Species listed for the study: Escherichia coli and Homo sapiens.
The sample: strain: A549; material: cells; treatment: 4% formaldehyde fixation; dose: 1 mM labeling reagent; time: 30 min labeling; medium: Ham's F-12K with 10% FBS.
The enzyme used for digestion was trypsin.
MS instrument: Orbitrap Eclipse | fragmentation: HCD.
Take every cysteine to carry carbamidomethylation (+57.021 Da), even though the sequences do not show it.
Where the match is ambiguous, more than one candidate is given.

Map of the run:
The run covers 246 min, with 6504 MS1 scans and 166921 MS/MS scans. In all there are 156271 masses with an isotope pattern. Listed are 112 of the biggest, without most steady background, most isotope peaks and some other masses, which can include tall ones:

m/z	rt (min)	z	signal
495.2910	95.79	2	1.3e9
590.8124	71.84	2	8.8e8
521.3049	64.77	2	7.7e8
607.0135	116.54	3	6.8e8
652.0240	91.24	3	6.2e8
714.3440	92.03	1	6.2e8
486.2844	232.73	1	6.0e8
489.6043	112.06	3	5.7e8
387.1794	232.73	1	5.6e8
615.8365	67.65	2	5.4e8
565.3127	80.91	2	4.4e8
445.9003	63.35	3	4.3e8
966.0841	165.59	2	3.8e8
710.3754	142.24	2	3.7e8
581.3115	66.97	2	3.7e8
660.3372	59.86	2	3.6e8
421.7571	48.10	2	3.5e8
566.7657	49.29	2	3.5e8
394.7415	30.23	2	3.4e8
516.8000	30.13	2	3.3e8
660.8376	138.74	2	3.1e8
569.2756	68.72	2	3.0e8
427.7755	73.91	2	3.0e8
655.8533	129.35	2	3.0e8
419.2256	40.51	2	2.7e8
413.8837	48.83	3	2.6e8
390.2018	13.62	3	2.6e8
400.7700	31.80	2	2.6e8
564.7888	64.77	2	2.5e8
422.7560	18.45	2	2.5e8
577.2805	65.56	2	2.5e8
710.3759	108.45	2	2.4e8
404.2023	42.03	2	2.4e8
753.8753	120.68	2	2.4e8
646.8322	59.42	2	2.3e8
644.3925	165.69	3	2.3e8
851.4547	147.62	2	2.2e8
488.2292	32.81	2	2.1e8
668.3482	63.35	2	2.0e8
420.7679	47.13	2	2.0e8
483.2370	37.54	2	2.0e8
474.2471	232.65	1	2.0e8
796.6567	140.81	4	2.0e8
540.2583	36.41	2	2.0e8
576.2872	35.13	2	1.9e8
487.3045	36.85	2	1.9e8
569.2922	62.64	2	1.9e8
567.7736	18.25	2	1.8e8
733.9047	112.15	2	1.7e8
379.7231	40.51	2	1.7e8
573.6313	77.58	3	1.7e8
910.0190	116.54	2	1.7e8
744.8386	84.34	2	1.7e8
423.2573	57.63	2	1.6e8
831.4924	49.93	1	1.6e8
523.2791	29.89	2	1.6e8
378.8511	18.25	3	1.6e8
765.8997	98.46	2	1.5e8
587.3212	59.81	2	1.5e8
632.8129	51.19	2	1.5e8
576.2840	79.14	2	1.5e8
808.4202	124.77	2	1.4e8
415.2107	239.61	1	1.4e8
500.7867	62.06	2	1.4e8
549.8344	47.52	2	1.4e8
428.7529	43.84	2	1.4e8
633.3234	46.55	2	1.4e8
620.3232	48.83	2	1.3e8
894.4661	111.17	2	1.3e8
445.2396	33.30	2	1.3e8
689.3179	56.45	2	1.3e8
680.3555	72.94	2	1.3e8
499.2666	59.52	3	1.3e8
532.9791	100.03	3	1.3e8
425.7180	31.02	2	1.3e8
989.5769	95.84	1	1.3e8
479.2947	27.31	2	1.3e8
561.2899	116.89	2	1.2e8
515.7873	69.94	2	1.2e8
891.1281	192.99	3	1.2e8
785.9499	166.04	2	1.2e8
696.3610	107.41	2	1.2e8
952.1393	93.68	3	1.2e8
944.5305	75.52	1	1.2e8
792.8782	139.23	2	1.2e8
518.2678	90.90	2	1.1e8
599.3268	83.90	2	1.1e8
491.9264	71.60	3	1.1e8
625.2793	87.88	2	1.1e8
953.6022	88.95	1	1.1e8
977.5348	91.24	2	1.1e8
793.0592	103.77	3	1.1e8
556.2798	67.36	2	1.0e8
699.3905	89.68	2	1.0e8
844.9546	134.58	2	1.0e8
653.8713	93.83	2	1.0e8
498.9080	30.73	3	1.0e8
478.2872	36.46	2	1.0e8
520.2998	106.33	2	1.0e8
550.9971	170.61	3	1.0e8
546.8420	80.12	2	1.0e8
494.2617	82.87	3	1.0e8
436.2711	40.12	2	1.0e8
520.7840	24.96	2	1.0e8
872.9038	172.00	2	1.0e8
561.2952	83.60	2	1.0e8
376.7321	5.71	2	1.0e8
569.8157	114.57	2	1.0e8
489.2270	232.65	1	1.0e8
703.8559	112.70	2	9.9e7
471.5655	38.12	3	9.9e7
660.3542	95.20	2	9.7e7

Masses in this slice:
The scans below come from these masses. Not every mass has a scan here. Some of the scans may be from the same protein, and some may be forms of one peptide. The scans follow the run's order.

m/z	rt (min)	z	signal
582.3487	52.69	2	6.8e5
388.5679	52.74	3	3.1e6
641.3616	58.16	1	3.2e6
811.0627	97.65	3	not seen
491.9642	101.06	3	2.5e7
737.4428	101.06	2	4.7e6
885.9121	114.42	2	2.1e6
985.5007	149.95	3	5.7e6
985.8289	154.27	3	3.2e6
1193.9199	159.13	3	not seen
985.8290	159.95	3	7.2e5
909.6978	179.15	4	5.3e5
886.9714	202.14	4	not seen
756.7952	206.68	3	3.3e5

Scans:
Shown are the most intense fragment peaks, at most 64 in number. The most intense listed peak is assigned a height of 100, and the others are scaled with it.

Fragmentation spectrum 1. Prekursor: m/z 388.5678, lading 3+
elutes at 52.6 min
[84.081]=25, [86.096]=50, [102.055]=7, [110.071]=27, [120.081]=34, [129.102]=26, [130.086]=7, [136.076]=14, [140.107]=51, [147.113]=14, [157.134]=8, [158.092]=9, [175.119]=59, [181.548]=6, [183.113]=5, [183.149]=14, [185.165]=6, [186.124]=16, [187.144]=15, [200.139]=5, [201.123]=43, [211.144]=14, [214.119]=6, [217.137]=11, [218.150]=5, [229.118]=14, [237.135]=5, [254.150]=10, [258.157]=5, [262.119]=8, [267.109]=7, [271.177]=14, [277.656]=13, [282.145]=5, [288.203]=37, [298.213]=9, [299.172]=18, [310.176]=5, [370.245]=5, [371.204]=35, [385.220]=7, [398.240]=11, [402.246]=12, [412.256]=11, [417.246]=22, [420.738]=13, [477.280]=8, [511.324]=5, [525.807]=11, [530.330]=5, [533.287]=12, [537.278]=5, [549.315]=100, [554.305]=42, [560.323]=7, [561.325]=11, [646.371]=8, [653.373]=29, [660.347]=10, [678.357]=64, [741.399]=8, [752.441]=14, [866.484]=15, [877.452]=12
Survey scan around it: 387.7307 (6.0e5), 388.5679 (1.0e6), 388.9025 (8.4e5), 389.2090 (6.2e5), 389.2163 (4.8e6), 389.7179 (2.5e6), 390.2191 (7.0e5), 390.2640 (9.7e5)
Assignments:
175.119  y1 +R
258.157  y4 2+ +SPR
741.399  y6 +PE
371.204  y6 2+
420.738  y7 2+ +V
477.280  y8 2+ +L
525.807  y9 2+ +P
211.144  b2 +LP
158.092  y1-NH3
183.149  a2
86.096  L/I immonium
102.055  E immonium
Proposed peptide: LPLVPESPRR (99%)

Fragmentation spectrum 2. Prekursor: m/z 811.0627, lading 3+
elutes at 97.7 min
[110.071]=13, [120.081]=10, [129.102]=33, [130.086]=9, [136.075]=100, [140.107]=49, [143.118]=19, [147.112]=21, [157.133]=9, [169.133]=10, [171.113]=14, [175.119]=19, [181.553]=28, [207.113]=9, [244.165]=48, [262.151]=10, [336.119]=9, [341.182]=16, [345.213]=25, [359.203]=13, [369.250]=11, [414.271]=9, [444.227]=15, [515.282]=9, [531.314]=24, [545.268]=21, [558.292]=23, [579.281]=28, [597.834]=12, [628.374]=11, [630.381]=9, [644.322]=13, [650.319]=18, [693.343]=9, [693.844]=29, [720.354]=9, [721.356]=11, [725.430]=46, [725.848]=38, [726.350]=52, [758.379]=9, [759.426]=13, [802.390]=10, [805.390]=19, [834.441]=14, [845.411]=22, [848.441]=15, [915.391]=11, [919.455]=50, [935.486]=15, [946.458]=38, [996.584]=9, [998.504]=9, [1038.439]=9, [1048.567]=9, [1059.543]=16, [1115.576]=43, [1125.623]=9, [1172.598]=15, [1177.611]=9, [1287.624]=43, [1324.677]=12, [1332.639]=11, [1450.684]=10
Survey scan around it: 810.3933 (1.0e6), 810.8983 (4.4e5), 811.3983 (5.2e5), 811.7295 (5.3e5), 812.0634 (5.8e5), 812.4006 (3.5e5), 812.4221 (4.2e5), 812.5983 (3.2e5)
Assignments:
175.119  y1 +R
262.151  y2 +S
628.374  y6
725.430  y7 +P
996.584  y9 +K[+56.0262]S
1125.623  y10 +E
805.390  precursor-NH3 3+
120.081  F immonium
Proposed peptide: SQDATFSPGSEQAEK[+56.0262]SPGPIVSR (40%)

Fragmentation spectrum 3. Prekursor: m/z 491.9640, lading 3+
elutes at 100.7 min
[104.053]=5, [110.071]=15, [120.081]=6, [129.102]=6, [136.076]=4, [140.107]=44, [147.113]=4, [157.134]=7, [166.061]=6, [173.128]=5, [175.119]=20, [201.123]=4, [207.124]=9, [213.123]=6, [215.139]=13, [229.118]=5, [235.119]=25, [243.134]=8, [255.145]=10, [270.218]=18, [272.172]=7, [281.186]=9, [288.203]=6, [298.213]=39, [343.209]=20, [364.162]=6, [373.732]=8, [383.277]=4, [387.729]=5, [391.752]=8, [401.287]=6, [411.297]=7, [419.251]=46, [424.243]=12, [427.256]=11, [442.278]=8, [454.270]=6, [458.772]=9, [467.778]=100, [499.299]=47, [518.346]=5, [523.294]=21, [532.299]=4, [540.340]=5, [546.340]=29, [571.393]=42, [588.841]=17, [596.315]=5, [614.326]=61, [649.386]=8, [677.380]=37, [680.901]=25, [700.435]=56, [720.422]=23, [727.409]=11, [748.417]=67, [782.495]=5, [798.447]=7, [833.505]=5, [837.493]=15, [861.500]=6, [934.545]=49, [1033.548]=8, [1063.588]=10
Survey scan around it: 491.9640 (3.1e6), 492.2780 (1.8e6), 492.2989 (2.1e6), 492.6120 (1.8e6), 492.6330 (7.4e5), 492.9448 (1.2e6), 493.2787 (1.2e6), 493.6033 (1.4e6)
Assignments:
175.119  y1 +R
288.203  y2 +L
401.287  y3 +L
571.393  y5 +GL
700.435  y6 +E
837.493  y7 +H
419.251  y7 2+
934.545  y8 +P
467.778  y8 2+
1063.588  y9 +E
532.299  y9 2+
588.841  y10 2+ +L
680.901  y11 2+ +K[+56.0262]
454.270  y11 3+
298.213  b2 +LK[+56.0262]
411.297  b3 +L
540.340  b4 +E
387.729  b6 2+ +PH
383.277  y3-H2O
458.772  y8-H2O 2+
523.294  y9-H2O 2+
281.186  b2-NH3
270.218  a2
207.124  int(PH-CO)
215.139  int(LE-CO)
235.119  int(PH)
243.134  int(LE)
364.162  int(EPH)
427.256  int(K[+56.0262]LE)
110.071  H immonium
Proposed peptide: LK[+56.0262]LEPHEGLLLR (90%)

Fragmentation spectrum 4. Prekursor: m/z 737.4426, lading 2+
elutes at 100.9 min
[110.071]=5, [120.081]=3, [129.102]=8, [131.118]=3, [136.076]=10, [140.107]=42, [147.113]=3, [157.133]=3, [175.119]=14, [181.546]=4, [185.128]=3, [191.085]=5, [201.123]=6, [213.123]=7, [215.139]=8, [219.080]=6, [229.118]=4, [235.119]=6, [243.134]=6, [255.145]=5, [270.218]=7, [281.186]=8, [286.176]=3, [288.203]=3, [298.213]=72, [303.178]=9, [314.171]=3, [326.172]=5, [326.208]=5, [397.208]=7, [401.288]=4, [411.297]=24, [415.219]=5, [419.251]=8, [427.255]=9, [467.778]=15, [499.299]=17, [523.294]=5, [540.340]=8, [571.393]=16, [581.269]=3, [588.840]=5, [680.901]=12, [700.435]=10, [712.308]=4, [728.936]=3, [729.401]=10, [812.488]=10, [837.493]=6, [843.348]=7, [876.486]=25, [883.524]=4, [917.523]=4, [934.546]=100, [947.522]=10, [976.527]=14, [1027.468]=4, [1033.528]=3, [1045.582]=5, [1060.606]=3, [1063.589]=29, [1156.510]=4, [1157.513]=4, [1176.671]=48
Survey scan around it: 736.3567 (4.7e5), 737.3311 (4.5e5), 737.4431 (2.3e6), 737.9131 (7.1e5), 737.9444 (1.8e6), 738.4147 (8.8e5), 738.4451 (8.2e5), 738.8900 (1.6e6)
Same neutral mass as scan 3, in a different charge state and at about the same time. Recurring here: scan 3's y6, y7, y7 2+, y8, y8 2+, y9, y10 2+ and y11 2+.
Assignments:
175.119  y1 +R
288.203  y2 +L
401.288  y3 +L
571.393  y5 +GL
700.435  y6 +E
837.493  y7 +H
419.251  y7 2+
934.546  y8 +P
467.778  y8 2+
1063.589  y9 +E
1176.671  y10 +L
588.840  y10 2+
680.901  y11 2+ +K[+56.0262]
298.213  b2 +LK[+56.0262]
411.297  b3 +L
540.340  b4 +E
917.523  y8-NH3
1045.582  y9-H2O
523.294  y9-H2O 2+
281.186  b2-NH3
270.218  a2
728.936  precursor-NH3 2+
215.139  int(LE-CO)
235.119  int(PH)
243.134  int(LE)
427.255  int(K[+56.0262]LE)
110.071  H immonium
Proposed peptide: LK[+56.0262]LEPHEGLLLR (90%)

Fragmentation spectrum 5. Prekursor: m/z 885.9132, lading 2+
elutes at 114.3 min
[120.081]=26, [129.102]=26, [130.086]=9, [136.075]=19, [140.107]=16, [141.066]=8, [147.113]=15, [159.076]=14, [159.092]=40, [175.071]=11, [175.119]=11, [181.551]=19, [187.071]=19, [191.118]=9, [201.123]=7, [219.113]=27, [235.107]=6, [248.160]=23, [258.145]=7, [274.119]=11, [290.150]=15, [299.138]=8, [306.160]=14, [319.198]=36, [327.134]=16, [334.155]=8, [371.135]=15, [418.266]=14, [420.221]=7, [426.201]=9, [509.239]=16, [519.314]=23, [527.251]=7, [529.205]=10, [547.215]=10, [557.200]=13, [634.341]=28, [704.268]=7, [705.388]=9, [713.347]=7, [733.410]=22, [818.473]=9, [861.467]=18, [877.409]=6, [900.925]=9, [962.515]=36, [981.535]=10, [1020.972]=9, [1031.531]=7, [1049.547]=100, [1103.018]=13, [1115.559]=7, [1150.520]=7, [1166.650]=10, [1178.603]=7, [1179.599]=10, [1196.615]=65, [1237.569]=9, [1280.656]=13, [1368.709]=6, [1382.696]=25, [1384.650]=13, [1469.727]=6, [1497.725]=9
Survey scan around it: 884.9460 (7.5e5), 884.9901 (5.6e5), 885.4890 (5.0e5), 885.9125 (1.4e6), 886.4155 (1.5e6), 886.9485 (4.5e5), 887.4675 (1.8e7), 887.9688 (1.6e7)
Assignments:
147.113  y1 +K
248.160  y2 +T
319.198  y3 +A
418.266  y4 +V
519.314  y5 +T
634.341  y6 +D
733.410  y7 +V
861.467  y8 +Q
962.515  y9 +T
1049.547  y10 +S
1196.615  y11 +F
1382.696  y12 +W
1469.727  y13 +S
187.071  b2 +GE
129.102  y1-H2O
130.086  y1-NH3
1031.531  y10-H2O
1178.603  y11-H2O
1179.599  y11-NH3
557.200  b5-H2O
704.268  b6-H2O
159.076  a2
201.123  int(TV)
235.107  int(FS)
274.119  int(SW)
306.160  int(WF-CO)
334.155  int(WF)
120.081  F immonium
159.092  W immonium
Proposed peptide: GEN[+0.9840]SWFSTQVDTVATK (99%)

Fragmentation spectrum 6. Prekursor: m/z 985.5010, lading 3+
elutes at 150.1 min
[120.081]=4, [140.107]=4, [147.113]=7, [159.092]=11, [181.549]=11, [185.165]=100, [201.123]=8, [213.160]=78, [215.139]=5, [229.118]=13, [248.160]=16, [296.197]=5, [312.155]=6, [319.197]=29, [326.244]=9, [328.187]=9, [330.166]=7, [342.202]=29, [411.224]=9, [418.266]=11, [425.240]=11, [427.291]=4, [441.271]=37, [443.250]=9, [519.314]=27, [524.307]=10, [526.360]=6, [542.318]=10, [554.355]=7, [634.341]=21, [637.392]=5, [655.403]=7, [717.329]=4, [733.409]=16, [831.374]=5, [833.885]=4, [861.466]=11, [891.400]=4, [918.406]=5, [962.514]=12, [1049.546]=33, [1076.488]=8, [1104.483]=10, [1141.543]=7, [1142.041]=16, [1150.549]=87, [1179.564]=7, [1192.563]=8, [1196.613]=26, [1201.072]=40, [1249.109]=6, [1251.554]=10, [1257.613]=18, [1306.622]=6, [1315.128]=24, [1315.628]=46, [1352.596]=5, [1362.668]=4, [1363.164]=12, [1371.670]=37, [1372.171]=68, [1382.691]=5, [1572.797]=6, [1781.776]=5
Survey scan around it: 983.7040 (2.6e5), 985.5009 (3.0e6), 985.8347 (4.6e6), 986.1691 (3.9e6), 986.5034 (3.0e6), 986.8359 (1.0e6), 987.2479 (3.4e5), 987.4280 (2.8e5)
Against scan 5, the neutral mass is about 1183.67 Da heavier. Shared peaks include that scan's y5, y6, y7, y8, y9, y10, y11 and y12.
Assignments:
147.113  y1 +K
248.160  y2 +T
319.197  y3 +A
418.266  y4 +V
519.314  y5 +T
634.341  y6 +D
733.409  y7 +V
861.466  y8 +Q
962.514  y9 +T
1049.546  y10 +S
1196.613  y11 +F
1382.691  y12 +W
1150.549  y20 2+
1201.072  y21 2+ +T
1257.613  y22 2+ +L
1315.128  y23 2+ +D
1371.670  y24 2+ +L
213.160  b2 +VI
326.244  b3 +L
441.271  b4 +D
554.355  b5 +L
655.403  b6 +T
1572.797  b14
201.123  y4-NH3 2+
1141.543  y20-H2O 2+
1142.041  y20-NH3 2+
1192.563  y21-NH3 2+
1249.109  y22-NH3 2+
1306.622  y23-NH3 2+
1362.668  y24-H2O 2+
1363.164  y24-NH3 2+
637.392  b6-H2O
185.165  a2
526.360  a5
215.139  int(LT)
229.118  int(LD)
312.155  int(DLT-H2O)
330.166  int(DLT)
342.202  int(ILD)
443.250  int(LDLT)
717.329  int(PNYRGE)
120.081  F immonium
159.092  W immonium
1315.628  y23 2+ isotope
1372.171  y24 2+ isotope
Proposed peptide: VILDLTPNYRGENSWFSTQVDTVATK (99%)

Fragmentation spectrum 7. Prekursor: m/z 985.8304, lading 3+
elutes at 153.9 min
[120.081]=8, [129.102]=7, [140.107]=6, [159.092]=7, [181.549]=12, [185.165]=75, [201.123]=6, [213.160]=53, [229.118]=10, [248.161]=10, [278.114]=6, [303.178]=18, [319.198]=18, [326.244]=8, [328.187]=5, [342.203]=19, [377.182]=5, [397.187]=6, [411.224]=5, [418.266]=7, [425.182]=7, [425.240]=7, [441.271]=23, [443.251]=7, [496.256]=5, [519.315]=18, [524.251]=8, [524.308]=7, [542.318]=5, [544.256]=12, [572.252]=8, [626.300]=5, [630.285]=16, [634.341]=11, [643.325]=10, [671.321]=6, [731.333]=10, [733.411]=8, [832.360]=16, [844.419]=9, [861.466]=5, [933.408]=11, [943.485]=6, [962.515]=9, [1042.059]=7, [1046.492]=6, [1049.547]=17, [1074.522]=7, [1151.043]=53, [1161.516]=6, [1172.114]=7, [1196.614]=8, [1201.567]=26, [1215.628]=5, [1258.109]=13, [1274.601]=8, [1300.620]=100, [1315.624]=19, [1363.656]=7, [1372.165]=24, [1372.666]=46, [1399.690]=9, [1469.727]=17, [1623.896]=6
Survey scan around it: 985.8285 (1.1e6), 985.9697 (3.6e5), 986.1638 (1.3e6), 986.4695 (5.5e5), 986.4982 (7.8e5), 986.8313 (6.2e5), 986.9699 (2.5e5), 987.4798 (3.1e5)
Compared with scan 6, the neutral mass is about 0.99 Da heavier. The peaks in common include that scan's y4, y5, y6, y7, y8, y9, y10 and y11. Moved by the same mass, divided by the ion's charge: that scan's y20 2+ to 1151.043, y21 2+ to 1201.567, y22 2+ to 1258.109, y23 2+ to 1315.624, y24 2+ to 1372.165.
Assignments:
248.161  y2 +TK
319.198  y3 +A
418.266  y4 +V
519.315  y5 +T
634.341  y6 +D
733.411  y7 +V
861.466  y8 +Q
962.515  y9 +T
1049.547  y10 +S
1196.614  y11 +F
1469.727  y13 +SW
1151.043  y20 2+
1201.567  y21 2+ +T
1258.109  y22 2+ +L
1315.624  y23 2+ +D
1372.165  y24 2+ +L
213.160  b2 +VI
326.244  b3 +L
441.271  b4 +D
129.102  y1-H2O
201.123  y4-NH3 2+
1363.656  y24-NH3 2+
185.165  a2
229.118  int(LD)
278.114  int(NY)
342.203  int(ILD)
443.251  int(LDLT)
120.081  F immonium
159.092  W immonium
1372.666  y24 2+ isotope
Proposed peptide: VILDLTPNYRGEN[+0.9840]SWFSTQVDTVATK (70%) or VILDLTPN[+0.9840]YRGENSWFSTQVDTVATK (25%)
Localization is not certain.

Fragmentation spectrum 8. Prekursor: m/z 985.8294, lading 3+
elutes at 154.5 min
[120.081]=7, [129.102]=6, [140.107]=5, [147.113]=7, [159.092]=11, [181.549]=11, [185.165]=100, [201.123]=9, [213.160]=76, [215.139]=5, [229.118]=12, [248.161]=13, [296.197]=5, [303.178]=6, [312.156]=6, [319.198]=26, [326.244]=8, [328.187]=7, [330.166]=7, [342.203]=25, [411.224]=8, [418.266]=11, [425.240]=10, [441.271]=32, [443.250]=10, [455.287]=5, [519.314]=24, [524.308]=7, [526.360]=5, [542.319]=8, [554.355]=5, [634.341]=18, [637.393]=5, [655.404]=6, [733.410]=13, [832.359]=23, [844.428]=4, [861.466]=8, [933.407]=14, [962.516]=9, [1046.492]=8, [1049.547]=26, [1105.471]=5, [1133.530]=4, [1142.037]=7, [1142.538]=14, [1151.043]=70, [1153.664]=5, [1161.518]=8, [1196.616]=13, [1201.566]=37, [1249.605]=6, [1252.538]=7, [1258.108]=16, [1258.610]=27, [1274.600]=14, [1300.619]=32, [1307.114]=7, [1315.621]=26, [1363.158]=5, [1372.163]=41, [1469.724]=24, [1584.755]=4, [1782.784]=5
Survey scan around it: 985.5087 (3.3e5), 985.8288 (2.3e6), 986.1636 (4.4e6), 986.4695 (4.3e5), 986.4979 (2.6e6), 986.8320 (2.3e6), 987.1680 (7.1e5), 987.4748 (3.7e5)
Compared with scan 6, the neutral mass is about 0.99 Da heavier. Shared peaks include that scan's y4, y5, y6, y7, y8, y9, y10 and y11. Moved by the same mass, divided by the ion's charge: that scan's y20 2+ to 1151.043, y21 2+ to 1201.566, y22 2+ to 1258.108, y23 2+ to 1315.621, y24 2+ to 1372.163.
Assignments:
147.113  y1 +K
248.161  y2 +T
319.198  y3 +A
418.266  y4 +V
519.314  y5 +T
634.341  y6 +D
733.410  y7 +V
861.466  y8 +Q
962.516  y9 +T
1049.547  y10 +S
1196.616  y11 +F
1469.724  y13 +SW
1584.755  y14 +N[+0.9840]
1151.043  y20 2+
1201.566  y21 2+ +T
1258.108  y22 2+ +L
1315.621  y23 2+ +D
1372.163  y24 2+ +L
213.160  b2 +VI
326.244  b3 +L
441.271  b4 +D
554.355  b5 +L
655.404  b6 +T
129.102  y1-H2O
201.123  y4-NH3 2+
1142.037  y20-H2O 2+
1142.538  y20-NH3 2+
1249.605  y22-NH3 2+
1307.114  y23-NH3 2+
1363.158  y24-H2O 2+
637.393  b6-H2O
185.165  a2
526.360  a5
215.139  int(LT)
229.118  int(LD)
312.156  int(DLT-H2O)
330.166  int(DLT)
342.203  int(ILD)
443.250  int(LDLT)
455.287  int(ILDL)
120.081  F immonium
159.092  W immonium
1258.610  y22 2+ isotope
Proposed peptide: VILDLTPNYRGEN[+0.9840]SWFSTQVDTVATK (90%) or VILDLTPN[+0.9840]YRGENSWFSTQVDTVATK (5%)
Localization is not certain.

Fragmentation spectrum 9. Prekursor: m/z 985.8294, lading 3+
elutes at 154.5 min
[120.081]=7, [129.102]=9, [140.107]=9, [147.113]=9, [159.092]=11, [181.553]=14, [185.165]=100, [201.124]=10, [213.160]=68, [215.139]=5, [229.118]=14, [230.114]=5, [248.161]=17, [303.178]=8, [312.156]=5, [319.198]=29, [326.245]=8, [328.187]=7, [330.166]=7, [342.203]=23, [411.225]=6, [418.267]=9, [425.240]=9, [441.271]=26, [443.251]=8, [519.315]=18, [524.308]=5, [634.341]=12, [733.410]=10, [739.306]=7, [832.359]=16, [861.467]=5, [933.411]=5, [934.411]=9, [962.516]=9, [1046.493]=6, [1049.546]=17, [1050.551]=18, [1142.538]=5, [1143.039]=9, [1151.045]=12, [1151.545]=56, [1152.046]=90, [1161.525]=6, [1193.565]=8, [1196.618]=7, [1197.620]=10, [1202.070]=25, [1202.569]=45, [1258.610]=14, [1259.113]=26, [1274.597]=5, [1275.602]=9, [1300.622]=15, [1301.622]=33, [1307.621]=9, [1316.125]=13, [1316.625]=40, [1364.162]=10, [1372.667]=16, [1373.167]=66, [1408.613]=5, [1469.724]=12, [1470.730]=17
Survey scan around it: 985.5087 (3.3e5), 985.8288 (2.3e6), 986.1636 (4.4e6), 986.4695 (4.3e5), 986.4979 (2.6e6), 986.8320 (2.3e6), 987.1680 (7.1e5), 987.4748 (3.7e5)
The same precursor as scan 8 and at about the same time. Shared peaks include that scan's y6, y7, y8, y9, y10, y11, y13 and y20 2+.
Assignments:
147.113  y1 +K
248.161  y2 +T
319.198  y3 +A
418.267  y4 +V
519.315  y5 +T
634.341  y6 +D
733.410  y7 +V
861.467  y8 +Q
962.516  y9 +T
1049.546  y10 +S
1196.618  y11 +F
1469.724  y13 +SW
1151.045  y20 2+
213.160  b2 +VI
326.245  b3 +L
441.271  b4 +D
129.102  y1-H2O
201.124  y4-NH3 2+
1142.538  y20-NH3 2+
185.165  a2
312.156  int(DLT-H2O)
330.166  int(DLT)
342.203  int(ILD)
443.251  int(LDLT)
120.081  F immonium
159.092  W immonium
1050.551  y10 isotope
1143.039  y20-NH3 2+ isotope
1197.620  y11 isotope
1470.730  y13 isotope
Proposed peptide: VILDLTPNYRGEN[+0.9840]SWFSTQVDTVATK (70%) or VILDLTPN[+0.9840]YRGENSWFSTQVDTVATK (20%)
Localization is not certain.

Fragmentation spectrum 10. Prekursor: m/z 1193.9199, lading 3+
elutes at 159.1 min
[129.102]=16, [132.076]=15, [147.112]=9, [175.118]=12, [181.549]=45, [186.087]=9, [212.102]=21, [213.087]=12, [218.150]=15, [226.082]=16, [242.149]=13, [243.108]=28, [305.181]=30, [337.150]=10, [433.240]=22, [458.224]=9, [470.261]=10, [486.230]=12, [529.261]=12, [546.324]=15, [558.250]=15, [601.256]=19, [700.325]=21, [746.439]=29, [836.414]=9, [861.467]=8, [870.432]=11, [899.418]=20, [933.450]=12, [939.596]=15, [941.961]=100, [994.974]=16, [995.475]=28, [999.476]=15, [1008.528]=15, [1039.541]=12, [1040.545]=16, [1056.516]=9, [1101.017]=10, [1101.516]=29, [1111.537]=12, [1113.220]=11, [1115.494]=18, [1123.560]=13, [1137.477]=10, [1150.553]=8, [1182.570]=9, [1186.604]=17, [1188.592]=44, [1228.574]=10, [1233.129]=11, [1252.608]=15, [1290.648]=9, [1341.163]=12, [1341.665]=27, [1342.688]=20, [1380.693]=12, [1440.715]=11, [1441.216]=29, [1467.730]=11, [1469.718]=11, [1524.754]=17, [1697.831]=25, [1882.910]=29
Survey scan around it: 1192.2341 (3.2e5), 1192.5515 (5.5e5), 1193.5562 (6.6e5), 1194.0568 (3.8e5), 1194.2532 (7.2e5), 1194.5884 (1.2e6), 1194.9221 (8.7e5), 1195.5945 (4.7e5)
Assignments:
147.112  y1 +K
218.150  y2 +A
305.181  y3 +S
433.240  y4 +Q
546.324  y5 +L
746.439  y7 +SL
861.467  y8 +D
1008.528  y9 +F
1123.560  y10 +D
1252.608  y11 +E
1380.693  y12 +K
1467.730  y13 +S
1524.754  y14 +G
836.414  y15 2+ +F
1882.910  y17 +PN
941.961  y17 2+
999.476  y18 2+ +D
1233.129  y22 2+
1290.648  y23 2+ +D
1341.163  y24 2+ +T
1440.715  y26 2+ +AQ
1113.220  y30 3+
243.108  b2 +NQ
486.230  b4 +KD
601.256  b5 +D
700.325  b6 +V
899.418  b8 +AQ
1115.494  b10 +TD
558.250  b10 2+
1228.574  b11 +L
1341.665  b12 +L
1469.718  b13 +Q
1697.831  b15 +ID
129.102  y1-H2O
933.450  y17-NH3 2+
1111.537  y20-NH3 2+
226.082  b2-NH3
212.102  int(PN)
213.087  int(DP)
242.149  int(LQ)
458.224  int(KDDV)
470.261  int(DLLQ)
1441.216  y26 2+ isotope
Proposed peptide: NQKDDVAQTDLLQIDPNFGSKEDFDSLLQSAK (99%)

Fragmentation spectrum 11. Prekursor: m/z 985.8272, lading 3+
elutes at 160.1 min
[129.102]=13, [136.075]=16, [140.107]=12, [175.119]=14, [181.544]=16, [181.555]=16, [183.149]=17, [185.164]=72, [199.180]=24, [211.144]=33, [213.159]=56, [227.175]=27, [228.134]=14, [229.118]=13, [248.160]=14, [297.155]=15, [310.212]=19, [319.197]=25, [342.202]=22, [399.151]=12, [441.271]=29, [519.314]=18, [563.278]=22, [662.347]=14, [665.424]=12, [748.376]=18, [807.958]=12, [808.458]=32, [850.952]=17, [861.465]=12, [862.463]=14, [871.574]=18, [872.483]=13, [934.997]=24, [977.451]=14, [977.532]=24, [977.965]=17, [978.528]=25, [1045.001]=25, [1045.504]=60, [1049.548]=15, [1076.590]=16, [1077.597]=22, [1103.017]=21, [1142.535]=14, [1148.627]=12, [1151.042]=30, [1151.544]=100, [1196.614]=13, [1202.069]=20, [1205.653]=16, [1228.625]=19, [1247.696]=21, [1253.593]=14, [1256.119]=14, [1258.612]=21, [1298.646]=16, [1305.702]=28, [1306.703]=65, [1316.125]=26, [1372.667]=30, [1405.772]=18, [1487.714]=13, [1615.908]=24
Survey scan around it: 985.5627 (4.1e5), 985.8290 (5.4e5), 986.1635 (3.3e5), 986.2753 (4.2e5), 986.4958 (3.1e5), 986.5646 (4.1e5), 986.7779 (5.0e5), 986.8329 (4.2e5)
Assignments:
248.160  y2 +TK
319.197  y3 +A
519.314  y5 +TV
861.465  y8 +QVD
1049.548  y10 +ST
1196.614  y11 +F
1045.001  y18 2+
1151.042  y20 2+ +PN[+0.9840]
213.159  b2 +VI
441.271  b4 +LD
129.102  y1-H2O
1142.535  y20-NH3 2+
185.164  a2
342.202  int(ILD)
136.075  Y immonium
862.463  y8 isotope
1045.504  y18 2+ isotope
Proposed peptide: VILDLTPN[+0.9840]YRGENSWFSTQVDTVATK (30%) or VILDLTPNYRGEN[+0.9840]SWFSTQVDTVATK (5%)
Localization is not certain.

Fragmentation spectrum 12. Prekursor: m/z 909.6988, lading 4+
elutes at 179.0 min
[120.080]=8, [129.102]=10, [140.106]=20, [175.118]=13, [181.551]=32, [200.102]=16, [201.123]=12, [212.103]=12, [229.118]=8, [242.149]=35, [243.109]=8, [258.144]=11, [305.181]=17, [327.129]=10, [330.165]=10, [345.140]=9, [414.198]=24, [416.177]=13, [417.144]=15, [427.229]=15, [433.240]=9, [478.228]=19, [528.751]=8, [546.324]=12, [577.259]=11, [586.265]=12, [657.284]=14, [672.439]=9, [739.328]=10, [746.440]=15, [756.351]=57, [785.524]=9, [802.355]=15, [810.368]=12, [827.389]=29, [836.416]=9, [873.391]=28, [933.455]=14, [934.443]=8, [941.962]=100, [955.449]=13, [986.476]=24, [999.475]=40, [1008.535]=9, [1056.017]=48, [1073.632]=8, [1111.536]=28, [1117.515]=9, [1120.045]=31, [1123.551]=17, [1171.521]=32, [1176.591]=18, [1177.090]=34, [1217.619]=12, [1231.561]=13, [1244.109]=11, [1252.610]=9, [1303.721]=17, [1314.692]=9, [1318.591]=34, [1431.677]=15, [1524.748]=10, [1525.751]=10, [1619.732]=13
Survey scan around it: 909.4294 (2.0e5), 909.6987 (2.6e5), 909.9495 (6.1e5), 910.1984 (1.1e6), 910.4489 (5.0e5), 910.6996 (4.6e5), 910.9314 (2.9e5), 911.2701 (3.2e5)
Assignments:
305.181  y3 +SAK
433.240  y4 +Q
546.324  y5 +L
746.440  y7 +SL
1008.535  y9 +FD
1252.610  y11 +ED
1524.748  y14 +GSK
836.416  y15 2+ +F
941.962  y17 2+ +PN
999.475  y18 2+ +D
1056.017  y19 2+ +I
1120.045  y20 2+ +Q
1176.591  y21 2+ +L
243.109  b2 +NQ
427.229  b3 +K[+56.0262]
657.284  b5 +DD
756.351  b6 +V
827.389  b7 +A
414.198  b7 2+
955.449  b8 +Q
478.228  b8 2+
528.751  b9 2+ +T
1171.521  b10 +D
586.265  b10 2+
1525.751  b13 +LLQ
129.102  y1-H2O
201.123  y2-NH3
933.455  y17-NH3 2+
1111.536  y20-NH3 2+
739.328  b6-NH3
810.368  b7-NH3
577.259  b10-H2O 2+
200.102  int(AQ)
212.103  int(PN)
229.118  int(DL)
242.149  int(LQ)
258.144  int(KE)
327.129  int(DPN)
330.165  int(TDL)
345.140  int(QTD)
416.177  int(AQTD)
120.080  F immonium
1177.090  y21 2+ isotope
Proposed peptide: NQK[+56.0262]DDVAQTDLLQIDPNFGSKEDFDSLLQSAK (35%)

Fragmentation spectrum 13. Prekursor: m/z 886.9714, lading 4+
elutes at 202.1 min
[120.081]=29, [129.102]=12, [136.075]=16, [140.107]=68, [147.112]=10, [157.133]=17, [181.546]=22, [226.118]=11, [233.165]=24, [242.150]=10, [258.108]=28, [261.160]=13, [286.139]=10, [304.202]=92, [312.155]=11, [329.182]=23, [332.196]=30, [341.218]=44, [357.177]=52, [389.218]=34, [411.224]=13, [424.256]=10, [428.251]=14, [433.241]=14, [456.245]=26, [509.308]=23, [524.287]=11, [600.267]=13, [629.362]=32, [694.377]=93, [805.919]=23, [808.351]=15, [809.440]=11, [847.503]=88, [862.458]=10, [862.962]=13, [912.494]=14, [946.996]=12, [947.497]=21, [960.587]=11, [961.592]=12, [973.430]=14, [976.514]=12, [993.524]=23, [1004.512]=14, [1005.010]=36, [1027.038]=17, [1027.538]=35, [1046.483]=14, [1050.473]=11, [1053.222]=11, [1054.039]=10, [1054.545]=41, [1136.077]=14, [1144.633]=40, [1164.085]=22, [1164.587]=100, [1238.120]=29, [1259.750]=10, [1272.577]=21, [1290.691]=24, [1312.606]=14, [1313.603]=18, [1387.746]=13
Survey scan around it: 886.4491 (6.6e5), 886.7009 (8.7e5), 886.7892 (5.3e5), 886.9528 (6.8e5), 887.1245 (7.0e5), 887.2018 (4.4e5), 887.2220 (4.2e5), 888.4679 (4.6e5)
Assignments:
147.112  y1 +K
332.196  y3 +QG
433.241  y4 +T
629.362  y6 +PV
912.494  y8 +PW
805.919  y14 2+
862.458  y15 2+ +L
976.514  y17 2+ +DL
1027.038  y18 2+ +T
261.160  b2 +FL
389.218  b3 +Q
129.102  y1-H2O
233.165  a2
120.081  F immonium
862.962  y15 2+ isotope
1027.538  y18 2+ isotope
Proposed peptide: FLQPVHK[+56.0262]IDMNLTDLLGELQRDPWPVTQGK (35%)

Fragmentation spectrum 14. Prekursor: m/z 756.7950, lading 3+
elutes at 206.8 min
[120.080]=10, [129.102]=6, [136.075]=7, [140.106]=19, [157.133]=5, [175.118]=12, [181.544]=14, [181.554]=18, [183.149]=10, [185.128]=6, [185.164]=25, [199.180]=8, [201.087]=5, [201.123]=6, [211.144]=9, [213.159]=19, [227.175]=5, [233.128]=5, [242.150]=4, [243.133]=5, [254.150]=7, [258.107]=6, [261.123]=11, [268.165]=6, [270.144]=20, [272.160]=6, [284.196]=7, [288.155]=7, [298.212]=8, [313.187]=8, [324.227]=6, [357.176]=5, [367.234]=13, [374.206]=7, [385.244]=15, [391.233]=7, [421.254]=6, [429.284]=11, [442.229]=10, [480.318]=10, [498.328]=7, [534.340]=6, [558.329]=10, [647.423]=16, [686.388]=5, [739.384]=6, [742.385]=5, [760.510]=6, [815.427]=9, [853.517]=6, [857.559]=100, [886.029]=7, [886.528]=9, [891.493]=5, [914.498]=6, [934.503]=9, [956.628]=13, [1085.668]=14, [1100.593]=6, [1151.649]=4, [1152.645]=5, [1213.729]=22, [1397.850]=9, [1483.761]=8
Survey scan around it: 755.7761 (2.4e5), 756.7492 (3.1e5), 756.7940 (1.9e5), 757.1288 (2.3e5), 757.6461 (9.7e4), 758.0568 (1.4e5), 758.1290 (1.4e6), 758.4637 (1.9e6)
Assignments:
175.118  y1 +R
421.254  y3 +VF
534.340  y4 +I
647.423  y5 +I
760.510  y6 +I
857.559  y7 +P
429.284  y7 2+
956.628  y8 +V
1085.668  y9 +E
1213.729  y10 +Q
1397.850  y11 +K[+56.0262]
886.029  y14 2+ +PYI
213.159  b2 +IV
284.196  b3 +A
385.244  b4 +T
498.328  b5 +L
367.234  b4-H2O
480.318  b5-H2O
853.517  b8-H2O
185.164  a2
183.149  int(LP-CO)
199.180  int(II-CO)
211.144  int(LP)
227.175  int(II)
233.128  int(PY-CO)
254.150  int(VAT-H2O)
258.107  int(QE)
261.123  int(PY)
272.160  int(VAT)
298.212  int(IK[+56.0262])
313.187  int(K[+56.0262]Q)
324.227  int(PII)
357.176  int(QEV)
374.206  int(LPY)
442.229  int(K[+56.0262]QE)
558.329  int(PYIK[+56.0262])
686.388  int(PYIK[+56.0262]Q)
815.427  int(PYIK[+56.0262]QE)
120.080  F immonium
136.075  Y immonium
886.528  y14 2+ isotope
Proposed peptide: IVATLPYIK[+56.0262]QEVPIIIVFR (90%)

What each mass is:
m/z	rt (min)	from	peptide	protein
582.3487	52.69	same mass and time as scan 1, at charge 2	LPLVPESPRR	ZC3HC1
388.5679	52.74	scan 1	LPLVPESPRR	ZC3HC1
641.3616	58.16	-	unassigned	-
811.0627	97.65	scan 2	SQDATFSPGSEQAEK[+56.0262]SPGPIVSR (only a guess)	ZC3HC1, if the peptide is right
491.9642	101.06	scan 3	LK[+56.0262]LEPHEGLLLR	SLC3A2
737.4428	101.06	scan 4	LK[+56.0262]LEPHEGLLLR	SLC3A2
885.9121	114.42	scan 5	GEN[+0.9840]SWFSTQVDTVATK	SLC3A2
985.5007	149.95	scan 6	VILDLTPNYRGENSWFSTQVDTVATK	SLC3A2
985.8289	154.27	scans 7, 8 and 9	VILDLTPNYRGEN[+0.9840]SWFSTQVDTVATK (site uncertain)	SLC3A2
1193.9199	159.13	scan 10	NQKDDVAQTDLLQIDPNFGSKEDFDSLLQSAK	SLC3A2
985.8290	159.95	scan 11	VILDLTPN[+0.9840]YRGENSWFSTQVDTVATK (only a guess)	SLC3A2, if the peptide is right
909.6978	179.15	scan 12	NQK[+56.0262]DDVAQTDLLQIDPNFGSKEDFDSLLQSAK (only a guess)	SLC3A2, if the peptide is right
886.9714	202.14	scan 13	FLQPVHK[+56.0262]IDMNLTDLLGELQRDPWPVTQGK (only a guess)	SEC23B, if the peptide is right
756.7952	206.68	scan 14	IVATLPYIK[+56.0262]QEVPIIIVFR	POLR2B

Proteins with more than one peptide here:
- Scans 3, 4, 5, 6, 7, 8, 9 and 10: 4 peptides of Amino acid transporter heavy chain SLC3A2 (SLC3A2, P08195). These scans cover residues 267-298, 304-329 and 614-625 of its 630 residues. Scans 11 and 12 may belong here too.